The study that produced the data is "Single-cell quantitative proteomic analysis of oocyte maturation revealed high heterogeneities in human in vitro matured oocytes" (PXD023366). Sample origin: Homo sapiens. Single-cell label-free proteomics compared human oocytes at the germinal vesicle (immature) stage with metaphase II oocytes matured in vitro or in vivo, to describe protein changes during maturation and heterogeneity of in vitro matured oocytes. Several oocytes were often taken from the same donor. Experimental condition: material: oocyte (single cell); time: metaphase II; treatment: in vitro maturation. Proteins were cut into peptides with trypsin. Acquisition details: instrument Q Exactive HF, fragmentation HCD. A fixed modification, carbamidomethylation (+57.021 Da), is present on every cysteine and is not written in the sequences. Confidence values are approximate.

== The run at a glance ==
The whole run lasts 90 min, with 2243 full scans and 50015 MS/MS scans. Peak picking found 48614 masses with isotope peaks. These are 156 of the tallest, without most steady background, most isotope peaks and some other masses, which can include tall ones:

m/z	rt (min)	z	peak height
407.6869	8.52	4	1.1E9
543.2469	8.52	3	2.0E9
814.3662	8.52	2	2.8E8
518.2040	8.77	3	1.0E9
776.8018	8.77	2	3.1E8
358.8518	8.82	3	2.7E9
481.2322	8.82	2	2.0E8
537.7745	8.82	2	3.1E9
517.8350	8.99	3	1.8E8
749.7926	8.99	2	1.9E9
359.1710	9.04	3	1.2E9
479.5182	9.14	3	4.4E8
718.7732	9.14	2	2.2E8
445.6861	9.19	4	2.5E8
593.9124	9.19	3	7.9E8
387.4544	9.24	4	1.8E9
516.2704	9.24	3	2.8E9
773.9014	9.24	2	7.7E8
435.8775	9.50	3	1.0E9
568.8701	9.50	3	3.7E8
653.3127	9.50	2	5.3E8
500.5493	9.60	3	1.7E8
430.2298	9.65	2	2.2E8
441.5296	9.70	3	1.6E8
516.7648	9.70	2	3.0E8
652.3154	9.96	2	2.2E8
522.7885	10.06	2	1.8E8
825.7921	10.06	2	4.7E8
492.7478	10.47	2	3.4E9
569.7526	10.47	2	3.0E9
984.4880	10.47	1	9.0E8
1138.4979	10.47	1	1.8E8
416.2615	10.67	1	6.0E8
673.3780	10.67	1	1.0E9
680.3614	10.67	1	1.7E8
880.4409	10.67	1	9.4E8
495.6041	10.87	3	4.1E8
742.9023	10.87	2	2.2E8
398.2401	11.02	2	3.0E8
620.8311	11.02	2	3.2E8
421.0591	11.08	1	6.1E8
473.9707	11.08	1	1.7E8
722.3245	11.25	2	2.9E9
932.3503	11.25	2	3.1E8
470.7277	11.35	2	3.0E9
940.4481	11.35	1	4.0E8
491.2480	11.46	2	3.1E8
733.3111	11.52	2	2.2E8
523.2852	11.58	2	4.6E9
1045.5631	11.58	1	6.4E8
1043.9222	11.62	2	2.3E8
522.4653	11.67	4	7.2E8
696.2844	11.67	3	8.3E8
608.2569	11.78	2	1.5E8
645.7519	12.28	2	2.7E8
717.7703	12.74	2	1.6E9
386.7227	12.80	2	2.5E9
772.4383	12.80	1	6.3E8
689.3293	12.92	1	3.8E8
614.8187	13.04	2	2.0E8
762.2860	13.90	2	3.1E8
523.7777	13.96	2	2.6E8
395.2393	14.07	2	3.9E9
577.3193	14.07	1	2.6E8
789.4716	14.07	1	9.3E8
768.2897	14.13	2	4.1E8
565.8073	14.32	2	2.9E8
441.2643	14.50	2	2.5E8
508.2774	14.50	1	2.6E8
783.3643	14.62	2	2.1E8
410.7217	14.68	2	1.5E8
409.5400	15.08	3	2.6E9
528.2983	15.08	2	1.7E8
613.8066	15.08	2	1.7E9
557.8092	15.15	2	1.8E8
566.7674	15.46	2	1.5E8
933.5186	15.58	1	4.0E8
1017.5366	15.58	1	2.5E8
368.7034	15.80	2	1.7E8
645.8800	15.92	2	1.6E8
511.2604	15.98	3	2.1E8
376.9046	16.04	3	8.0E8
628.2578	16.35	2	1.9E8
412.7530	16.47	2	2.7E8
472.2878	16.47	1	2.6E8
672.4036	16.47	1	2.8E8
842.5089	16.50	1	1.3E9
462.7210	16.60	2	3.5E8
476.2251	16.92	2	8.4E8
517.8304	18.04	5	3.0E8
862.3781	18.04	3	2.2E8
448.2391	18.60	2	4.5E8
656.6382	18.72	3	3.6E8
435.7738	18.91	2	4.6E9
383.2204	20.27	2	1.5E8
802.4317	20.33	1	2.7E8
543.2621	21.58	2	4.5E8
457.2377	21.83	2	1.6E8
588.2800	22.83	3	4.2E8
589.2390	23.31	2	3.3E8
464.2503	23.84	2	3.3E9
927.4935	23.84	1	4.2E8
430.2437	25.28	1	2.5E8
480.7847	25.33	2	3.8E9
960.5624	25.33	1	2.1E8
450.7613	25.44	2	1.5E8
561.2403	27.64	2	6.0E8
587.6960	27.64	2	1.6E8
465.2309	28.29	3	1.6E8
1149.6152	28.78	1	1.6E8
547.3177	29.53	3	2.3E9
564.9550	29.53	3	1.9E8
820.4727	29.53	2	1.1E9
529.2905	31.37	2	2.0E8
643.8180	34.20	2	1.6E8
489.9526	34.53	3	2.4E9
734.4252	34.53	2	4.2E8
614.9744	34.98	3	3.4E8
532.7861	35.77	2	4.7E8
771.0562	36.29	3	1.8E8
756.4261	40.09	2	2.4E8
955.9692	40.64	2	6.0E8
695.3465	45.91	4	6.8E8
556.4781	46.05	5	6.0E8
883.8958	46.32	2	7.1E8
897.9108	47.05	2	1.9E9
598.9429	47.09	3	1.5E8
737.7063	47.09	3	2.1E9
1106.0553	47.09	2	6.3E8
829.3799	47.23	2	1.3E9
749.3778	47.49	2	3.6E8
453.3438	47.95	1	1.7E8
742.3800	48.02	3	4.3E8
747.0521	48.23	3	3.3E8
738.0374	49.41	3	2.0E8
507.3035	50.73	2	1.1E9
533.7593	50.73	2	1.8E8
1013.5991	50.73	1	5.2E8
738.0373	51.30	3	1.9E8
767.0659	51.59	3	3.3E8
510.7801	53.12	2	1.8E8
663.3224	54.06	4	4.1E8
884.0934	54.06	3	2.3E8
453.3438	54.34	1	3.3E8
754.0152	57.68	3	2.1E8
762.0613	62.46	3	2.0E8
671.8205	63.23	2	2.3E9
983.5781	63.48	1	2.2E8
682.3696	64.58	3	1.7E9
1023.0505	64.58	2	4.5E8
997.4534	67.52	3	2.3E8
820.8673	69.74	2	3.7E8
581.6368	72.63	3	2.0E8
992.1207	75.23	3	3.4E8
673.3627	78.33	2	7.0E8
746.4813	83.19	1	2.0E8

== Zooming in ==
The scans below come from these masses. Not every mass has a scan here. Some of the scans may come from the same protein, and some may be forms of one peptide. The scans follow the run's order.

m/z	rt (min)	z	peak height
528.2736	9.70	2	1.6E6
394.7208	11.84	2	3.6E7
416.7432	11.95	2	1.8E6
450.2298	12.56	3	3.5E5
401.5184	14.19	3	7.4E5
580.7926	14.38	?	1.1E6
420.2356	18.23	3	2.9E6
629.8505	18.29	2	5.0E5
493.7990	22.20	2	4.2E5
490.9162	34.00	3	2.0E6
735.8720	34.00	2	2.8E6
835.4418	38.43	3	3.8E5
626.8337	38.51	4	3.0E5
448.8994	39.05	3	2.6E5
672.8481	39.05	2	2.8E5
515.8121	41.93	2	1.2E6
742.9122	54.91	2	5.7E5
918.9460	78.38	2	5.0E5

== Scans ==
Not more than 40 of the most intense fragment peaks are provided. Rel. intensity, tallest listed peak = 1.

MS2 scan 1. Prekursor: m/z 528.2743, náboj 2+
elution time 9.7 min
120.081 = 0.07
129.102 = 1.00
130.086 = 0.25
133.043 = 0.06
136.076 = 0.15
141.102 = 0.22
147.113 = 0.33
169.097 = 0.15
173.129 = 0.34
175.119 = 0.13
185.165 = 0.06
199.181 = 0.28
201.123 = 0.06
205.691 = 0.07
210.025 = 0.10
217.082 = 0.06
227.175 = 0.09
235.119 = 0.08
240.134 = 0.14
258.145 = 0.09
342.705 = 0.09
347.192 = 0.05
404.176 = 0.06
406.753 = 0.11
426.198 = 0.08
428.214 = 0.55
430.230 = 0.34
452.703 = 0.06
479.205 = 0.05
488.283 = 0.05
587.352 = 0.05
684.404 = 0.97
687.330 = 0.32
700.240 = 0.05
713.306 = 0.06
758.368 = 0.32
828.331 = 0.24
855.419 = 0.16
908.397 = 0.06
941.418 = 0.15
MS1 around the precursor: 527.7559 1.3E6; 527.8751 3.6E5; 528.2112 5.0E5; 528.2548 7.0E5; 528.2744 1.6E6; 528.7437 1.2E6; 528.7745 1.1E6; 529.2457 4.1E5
First choice: SIPAGAEPGEK (firm)
Source protein: Jupiter microtubule associated homolog 2 (JPT2, Q9H910)
Ions assigned:
129.102	y1-H2O
130.086	y1-NH3
147.113	y1
173.129	a2
201.123	b2
258.145	y2-H2O
426.198	int(PAGAE)
428.214	y9^2
430.230	y4
687.330	y7
758.368	y8
855.419	y9

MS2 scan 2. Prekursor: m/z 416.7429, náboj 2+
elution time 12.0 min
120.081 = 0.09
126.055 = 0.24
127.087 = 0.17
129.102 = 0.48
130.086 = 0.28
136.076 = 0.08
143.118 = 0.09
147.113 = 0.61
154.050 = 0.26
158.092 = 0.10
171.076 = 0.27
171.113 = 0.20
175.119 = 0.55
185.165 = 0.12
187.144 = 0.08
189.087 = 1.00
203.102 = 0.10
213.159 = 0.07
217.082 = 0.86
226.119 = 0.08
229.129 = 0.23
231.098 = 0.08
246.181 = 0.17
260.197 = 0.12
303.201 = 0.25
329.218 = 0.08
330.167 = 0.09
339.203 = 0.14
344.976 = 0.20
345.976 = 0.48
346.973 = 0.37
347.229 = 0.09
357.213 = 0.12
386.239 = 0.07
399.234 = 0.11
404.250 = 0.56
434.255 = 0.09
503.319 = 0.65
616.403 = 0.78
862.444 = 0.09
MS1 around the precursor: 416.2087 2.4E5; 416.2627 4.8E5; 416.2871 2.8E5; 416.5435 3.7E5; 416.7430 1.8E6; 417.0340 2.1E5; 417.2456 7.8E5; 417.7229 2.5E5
First choice: SEIVGSIK (firm)
Source protein: AP-1 complex subunit mu-1 (AP1M1, Q9BXS5)
Ions assigned:
129.102	y1-H2O
130.086	y1-NH3
147.113	y1
185.165	int(IV-CO)
189.087	a2
213.159	int(IV)
217.082	b2
260.197	y2
329.218	y3-H2O
330.167	b3
347.229	y3
357.213	int(IVGS)
386.239	y4-H2O
404.250	y4
503.319	y5
616.403	y6

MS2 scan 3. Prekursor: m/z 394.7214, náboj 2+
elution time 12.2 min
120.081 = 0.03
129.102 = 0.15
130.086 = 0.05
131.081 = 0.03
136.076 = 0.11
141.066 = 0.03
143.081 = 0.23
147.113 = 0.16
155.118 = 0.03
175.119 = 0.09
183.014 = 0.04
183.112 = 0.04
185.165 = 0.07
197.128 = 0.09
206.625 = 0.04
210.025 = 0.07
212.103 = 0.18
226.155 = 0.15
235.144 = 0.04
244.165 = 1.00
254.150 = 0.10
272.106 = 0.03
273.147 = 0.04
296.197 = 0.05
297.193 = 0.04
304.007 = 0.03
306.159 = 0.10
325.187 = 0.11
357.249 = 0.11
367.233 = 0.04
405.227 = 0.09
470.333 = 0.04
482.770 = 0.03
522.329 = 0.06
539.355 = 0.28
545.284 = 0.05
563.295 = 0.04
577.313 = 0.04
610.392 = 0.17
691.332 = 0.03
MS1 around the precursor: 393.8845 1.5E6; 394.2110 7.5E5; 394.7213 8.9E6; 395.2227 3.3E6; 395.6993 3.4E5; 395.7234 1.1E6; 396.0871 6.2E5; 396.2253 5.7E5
First choice: KPGFSPR (speculative); KAPTM[+15.9949]PK (speculative)
Source protein: rRNA 2'-O-methyltransferase fibrillarin (FBL, P22087), if the peptide is right
Ions assigned (top candidate):
120.081	imm F
175.119	y1
206.625	b4-H2O^2
226.155	b2
273.147	y5-H2O^2
545.284	y5-H2O
563.295	y5

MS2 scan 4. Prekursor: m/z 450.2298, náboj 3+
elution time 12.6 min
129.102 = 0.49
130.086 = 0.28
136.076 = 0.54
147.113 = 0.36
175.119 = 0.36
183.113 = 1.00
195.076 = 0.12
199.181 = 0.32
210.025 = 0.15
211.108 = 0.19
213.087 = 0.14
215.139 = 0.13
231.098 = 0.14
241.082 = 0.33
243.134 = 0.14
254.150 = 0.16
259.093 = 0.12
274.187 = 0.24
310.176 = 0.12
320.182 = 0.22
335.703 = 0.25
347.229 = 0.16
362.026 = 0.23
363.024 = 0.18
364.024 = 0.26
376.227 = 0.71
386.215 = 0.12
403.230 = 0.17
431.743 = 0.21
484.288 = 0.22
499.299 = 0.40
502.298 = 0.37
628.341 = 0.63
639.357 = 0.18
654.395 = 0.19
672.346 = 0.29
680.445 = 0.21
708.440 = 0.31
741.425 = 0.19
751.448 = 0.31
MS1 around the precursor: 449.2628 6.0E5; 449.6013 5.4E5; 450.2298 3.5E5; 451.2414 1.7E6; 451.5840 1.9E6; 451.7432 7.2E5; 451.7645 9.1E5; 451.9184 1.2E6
First choice: EVEEE[-18.0106]PGIHSLK (fair); EVE[-18.0106]EEPGIHSLK (speculative); EVEE[-18.0106]EPGIHSLK (speculative); E[-18.0106]VEEEPGIHSLK (speculative)
Source protein: Hypoxia up-regulated protein 1 (HYOU1, Q9Y4L1)
Ions assigned (top candidate):
129.102	y1-H2O
130.086	y1-NH3
147.113	y1
211.108	b2-H2O
347.229	y3
376.227	y7^2
431.743	y8^2
484.288	y4
654.395	y6
751.448	y7

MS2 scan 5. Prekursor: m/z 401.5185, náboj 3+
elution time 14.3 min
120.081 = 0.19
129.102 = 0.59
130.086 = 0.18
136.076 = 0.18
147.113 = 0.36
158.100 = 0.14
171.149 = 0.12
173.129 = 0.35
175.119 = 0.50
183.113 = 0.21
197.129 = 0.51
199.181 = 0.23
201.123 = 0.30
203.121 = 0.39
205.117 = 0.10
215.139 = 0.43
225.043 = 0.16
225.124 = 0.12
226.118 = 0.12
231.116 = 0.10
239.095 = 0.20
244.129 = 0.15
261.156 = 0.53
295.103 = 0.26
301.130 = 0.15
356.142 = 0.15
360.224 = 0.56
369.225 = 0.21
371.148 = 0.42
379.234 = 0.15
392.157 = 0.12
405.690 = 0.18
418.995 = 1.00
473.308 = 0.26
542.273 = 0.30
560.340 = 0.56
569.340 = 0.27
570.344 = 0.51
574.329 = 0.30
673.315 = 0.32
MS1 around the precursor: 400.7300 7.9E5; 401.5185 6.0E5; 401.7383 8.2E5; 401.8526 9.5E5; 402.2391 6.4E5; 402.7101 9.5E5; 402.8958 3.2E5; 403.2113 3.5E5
First choice: TQYHMGYFR (good)
Source protein: Histone PARylation factor 1 (HPF1, Q9NWY4)
Ions assigned:
120.081	imm F
136.076	imm Y
175.119	y1
405.690	y6^2
542.273	y4
673.315	y5

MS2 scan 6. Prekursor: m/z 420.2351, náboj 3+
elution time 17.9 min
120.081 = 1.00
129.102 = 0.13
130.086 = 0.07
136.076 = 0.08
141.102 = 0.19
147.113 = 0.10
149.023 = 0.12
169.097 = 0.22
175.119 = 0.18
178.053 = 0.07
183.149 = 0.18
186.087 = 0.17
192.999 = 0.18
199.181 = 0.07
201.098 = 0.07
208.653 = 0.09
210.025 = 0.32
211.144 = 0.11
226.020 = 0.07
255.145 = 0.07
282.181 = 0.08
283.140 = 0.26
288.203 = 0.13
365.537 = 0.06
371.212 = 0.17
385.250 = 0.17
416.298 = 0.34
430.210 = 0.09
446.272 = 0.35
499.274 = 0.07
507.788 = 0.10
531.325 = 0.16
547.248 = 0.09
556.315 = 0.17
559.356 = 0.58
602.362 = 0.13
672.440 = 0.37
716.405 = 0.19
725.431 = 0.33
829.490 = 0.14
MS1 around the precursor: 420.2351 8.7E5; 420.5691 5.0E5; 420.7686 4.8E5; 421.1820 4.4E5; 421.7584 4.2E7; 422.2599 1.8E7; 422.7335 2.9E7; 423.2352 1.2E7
First choice: FPGQLNADLRK (firm)
Source protein: Tubulin beta-8 chain (TUBB8, Q3ZCM7) (or a close relative)
Ions assigned:
120.081	imm F
129.102	y1-H2O
130.086	y1-NH3
147.113	y1
208.653	y3^2
283.140	int(PGQ)
371.212	y10^3
416.298	y3
430.210	b4
499.274	y9-NH3^2
507.788	y9^2
531.325	y4
556.315	y10^2
602.362	y5
716.405	y6
829.490	y7

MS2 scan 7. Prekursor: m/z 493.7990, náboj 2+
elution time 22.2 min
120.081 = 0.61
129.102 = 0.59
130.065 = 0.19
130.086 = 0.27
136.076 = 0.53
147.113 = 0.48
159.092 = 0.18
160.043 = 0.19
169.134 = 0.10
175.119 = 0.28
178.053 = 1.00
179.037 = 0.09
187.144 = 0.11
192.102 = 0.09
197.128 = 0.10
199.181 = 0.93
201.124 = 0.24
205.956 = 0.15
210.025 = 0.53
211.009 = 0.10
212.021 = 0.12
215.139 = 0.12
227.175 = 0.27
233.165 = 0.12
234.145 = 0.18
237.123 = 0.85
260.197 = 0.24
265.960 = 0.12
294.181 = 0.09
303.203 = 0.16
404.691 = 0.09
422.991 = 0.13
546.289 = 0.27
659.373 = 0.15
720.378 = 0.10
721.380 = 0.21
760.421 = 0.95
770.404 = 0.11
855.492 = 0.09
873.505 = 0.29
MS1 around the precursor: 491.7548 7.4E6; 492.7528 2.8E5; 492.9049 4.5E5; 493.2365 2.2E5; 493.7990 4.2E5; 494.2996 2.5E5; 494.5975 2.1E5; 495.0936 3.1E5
First choice: ILTLNEGVK (firm)
Source protein: Serine/threonine-protein phosphatase 2A activator (PTPA, Q15257)
Ions assigned:
129.102	y1-H2O
130.086	y1-NH3
147.113	y1
199.181	a2
227.175	b2
303.203	y3
546.289	y5
659.373	y6
760.421	y7
855.492	y8-H2O
873.505	y8

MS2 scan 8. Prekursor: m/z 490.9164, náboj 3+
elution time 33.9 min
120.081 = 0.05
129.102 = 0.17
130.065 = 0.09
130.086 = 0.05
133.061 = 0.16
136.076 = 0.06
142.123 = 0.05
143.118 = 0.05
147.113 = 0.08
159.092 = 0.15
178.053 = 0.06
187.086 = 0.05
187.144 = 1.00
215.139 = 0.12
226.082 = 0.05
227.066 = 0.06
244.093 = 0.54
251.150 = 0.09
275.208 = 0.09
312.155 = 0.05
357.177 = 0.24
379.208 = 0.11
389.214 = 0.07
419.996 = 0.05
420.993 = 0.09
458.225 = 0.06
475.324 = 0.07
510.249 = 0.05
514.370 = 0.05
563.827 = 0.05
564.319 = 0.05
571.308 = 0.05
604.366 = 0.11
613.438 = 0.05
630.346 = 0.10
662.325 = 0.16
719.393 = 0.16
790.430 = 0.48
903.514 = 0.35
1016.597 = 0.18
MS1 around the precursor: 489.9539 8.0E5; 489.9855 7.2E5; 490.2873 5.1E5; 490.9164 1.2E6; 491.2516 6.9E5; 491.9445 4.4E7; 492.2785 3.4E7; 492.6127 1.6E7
First choice: LHQMWLSWNQK (good)
Source protein: Perilipin-3 (PLIN3, O60664)
Ions assigned:
129.102	y1-H2O
130.086	y1-NH3
147.113	y1
159.092	imm W
251.150	b2
379.208	b3
389.214	y3
510.249	b4
662.325	y5

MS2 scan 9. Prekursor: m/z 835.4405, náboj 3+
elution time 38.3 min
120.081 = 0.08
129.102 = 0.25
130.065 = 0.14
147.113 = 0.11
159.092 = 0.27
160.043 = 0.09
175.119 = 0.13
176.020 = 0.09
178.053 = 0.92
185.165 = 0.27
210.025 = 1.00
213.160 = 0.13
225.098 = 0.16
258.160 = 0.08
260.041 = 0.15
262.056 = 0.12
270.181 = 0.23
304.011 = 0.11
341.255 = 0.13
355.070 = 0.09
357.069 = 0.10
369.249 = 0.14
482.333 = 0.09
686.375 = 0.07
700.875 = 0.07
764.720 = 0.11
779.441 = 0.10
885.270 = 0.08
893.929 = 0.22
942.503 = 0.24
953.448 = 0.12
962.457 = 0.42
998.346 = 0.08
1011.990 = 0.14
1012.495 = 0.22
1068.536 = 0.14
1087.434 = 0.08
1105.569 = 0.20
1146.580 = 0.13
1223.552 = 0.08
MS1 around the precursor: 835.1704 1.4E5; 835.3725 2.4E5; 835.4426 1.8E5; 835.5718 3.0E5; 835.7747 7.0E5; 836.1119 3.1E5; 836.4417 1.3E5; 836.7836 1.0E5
First choice: LVGVLVHSGQASGGHYYSYIIQR (good)
Source protein: Ubiquitin carboxyl-terminal hydrolase 9X (USP9X, Q93008) (or a close relative)
Ions assigned:
175.119	y1
185.165	a2
213.160	b2
270.181	b3
341.255	a4
369.249	b4
482.333	b5
764.720	y21^3
779.441	y6
893.929	y16^2
942.503	y7
953.448	y17-H2O^2
962.457	y17^2
1011.990	y18^2
1012.495	y18^2 M+1
1068.536	y19^2
1105.569	y8
1146.580	y21^2

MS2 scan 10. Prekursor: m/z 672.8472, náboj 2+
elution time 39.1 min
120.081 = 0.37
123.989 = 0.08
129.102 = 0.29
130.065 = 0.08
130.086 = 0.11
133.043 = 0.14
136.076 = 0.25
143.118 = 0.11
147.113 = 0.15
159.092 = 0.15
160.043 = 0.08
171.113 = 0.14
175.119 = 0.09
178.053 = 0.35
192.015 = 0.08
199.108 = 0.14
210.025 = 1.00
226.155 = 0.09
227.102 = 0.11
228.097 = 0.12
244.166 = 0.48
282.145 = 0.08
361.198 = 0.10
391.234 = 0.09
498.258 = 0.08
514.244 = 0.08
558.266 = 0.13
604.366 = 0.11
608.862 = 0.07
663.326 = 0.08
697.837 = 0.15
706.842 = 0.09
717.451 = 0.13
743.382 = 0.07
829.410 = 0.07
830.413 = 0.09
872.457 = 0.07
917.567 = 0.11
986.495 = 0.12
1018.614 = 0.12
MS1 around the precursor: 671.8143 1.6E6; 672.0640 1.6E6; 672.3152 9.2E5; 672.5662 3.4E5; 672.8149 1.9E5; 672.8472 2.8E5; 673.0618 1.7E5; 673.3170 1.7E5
First choice: STGLNFNLHWR (firm)
Source protein: Histone PARylation factor 1 (HPF1, Q9NWY4)
Ions assigned:
120.081	imm F
159.092	imm W
175.119	y1
228.097	b3-H2O
361.198	y2
498.258	y3
872.457	y6
986.495	y7
Further peaks fit a co-eluting peptide: GAPTTSLISVAVTK, 2+, precursor 672.89. Ions: y1 147.113, y6 604.366, y7 717.451, y9 917.567, y10 1018.614

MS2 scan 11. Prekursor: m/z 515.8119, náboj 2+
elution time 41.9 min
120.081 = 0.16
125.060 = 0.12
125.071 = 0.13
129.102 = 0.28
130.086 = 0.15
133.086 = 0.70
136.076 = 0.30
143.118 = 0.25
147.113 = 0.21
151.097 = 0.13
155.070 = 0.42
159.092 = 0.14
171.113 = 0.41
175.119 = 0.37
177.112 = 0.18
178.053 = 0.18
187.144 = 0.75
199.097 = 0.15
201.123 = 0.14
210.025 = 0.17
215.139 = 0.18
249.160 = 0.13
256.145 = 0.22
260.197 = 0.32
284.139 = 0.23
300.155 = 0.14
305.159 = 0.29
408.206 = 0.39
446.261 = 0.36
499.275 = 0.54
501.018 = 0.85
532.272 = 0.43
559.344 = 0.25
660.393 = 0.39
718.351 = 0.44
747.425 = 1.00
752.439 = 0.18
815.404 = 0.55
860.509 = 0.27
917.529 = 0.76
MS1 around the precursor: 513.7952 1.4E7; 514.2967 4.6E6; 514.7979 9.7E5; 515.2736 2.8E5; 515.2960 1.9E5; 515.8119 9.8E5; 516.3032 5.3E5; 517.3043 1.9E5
First choice: LGLSTLGELK (firm)
Source protein: Tumor protein D54 (TPD52L2, O43399)
Ions assigned:
129.102	y1-H2O
130.086	y1-NH3
143.118	a2
147.113	y1
171.113	b2
260.197	y2
300.155	int(LGE)
446.261	y4
559.344	y5
660.393	y6
747.425	y7
860.509	y8
917.529	y9

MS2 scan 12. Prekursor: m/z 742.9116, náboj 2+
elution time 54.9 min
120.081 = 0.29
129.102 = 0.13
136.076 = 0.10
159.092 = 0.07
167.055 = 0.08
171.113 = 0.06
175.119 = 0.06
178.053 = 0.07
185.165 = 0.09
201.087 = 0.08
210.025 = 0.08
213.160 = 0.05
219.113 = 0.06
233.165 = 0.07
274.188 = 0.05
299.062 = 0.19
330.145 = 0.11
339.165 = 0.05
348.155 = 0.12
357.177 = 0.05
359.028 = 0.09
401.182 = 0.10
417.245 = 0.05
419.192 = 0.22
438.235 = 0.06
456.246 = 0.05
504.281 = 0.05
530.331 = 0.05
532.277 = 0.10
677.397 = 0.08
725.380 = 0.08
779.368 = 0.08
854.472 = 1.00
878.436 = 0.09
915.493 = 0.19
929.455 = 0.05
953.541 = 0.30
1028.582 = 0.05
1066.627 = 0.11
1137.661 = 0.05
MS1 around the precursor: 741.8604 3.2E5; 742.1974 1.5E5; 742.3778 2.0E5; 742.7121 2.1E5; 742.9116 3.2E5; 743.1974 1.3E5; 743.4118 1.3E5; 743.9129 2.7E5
First choice: EAFAIVPVSPAEVR (firm)
Source protein: Inositol 1,4,5-trisphosphate-gated calcium channel ITPR1 (ITPR1, Q14643)
Ions assigned:
120.081	imm F
175.119	y1
185.165	int(IV-CO)
201.087	b2
213.160	int(IV)
219.113	int(AF)
274.188	y2
330.145	b3-H2O
348.155	b3
401.182	b4-H2O
419.192	b4
504.281	a5
532.277	b5
854.472	y8
953.541	y9
1066.627	y10
1137.661	y11

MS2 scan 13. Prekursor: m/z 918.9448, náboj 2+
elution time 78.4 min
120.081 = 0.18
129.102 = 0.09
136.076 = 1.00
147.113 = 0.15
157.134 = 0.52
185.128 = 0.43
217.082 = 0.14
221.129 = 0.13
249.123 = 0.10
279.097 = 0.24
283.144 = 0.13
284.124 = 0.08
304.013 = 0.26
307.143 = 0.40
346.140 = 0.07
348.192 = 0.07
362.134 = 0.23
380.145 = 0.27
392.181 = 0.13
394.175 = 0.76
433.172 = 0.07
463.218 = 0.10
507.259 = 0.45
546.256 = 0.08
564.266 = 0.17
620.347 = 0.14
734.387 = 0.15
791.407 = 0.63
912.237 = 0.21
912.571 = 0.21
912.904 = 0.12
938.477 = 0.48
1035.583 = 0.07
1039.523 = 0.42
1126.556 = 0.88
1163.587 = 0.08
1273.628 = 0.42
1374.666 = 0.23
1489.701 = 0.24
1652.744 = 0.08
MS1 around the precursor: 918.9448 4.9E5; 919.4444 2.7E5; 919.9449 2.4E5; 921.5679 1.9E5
First choice: ALYDTFSTFGNILSCK (firm)
Source protein: Polyadenylate-binding protein 1-like (PABPC1L, Q4VXU2)
Ions assigned:
120.081	imm F
129.102	y1-H2O
136.076	imm Y
147.113	y1
157.134	a2
185.128	b2
217.082	int(DT)
221.129	int(TF-CO)
249.123	int(TF)
279.097	int(YD)
307.143	y2
348.192	b3
362.134	int(YDT-H2O)
380.145	int(YDT)
392.181	int(LYD)
394.175	y3
463.218	b4
507.259	y4
546.256	b5-H2O
564.266	b5
620.347	y5
734.387	y6
791.407	y7
938.477	y8
1039.523	y9
1126.556	y10
1273.628	y11
1374.666	y12
1489.701	y13

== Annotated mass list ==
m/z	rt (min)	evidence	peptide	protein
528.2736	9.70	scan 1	SIPAGAEPGEK	JPT2
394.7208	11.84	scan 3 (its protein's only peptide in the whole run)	KPGFSPR (only a guess)	FBL, if the peptide is right (rests on one peptide)
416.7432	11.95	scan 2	SEIVGSIK	AP1M1
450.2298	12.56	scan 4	EVEEE[-18.0106]PGIHSLK (site uncertain)	HYOU1
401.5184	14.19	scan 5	TQYHMGYFR	HPF1
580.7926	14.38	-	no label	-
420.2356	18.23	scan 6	FPGQLNADLRK	TUBB8 (or a close relative)
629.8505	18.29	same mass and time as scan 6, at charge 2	FPGQLNADLRK	TUBB8 (or a close relative)
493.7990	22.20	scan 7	ILTLNEGVK	PTPA
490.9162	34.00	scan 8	LHQMWLSWNQK	PLIN3
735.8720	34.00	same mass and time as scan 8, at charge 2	LHQMWLSWNQK	PLIN3
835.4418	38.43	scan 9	LVGVLVHSGQASGGHYYSYIIQR	USP9X (or a close relative)
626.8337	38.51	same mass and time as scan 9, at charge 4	LVGVLVHSGQASGGHYYSYIIQR	USP9X (or a close relative)
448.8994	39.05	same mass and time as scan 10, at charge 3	STGLNFNLHWR	HPF1
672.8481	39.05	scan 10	STGLNFNLHWR	HPF1
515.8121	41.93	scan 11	LGLSTLGELK	TPD52L2
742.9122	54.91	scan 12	EAFAIVPVSPAEVR	ITPR1
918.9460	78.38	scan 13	ALYDTFSTFGNILSCK	PABPC1L

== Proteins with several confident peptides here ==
- Scans 5 and 10: 2 peptides of Histone PARylation factor 1 (HPF1, Q9NWY4). These scans cover residues 97-107 and 125-133 of its 346 residues.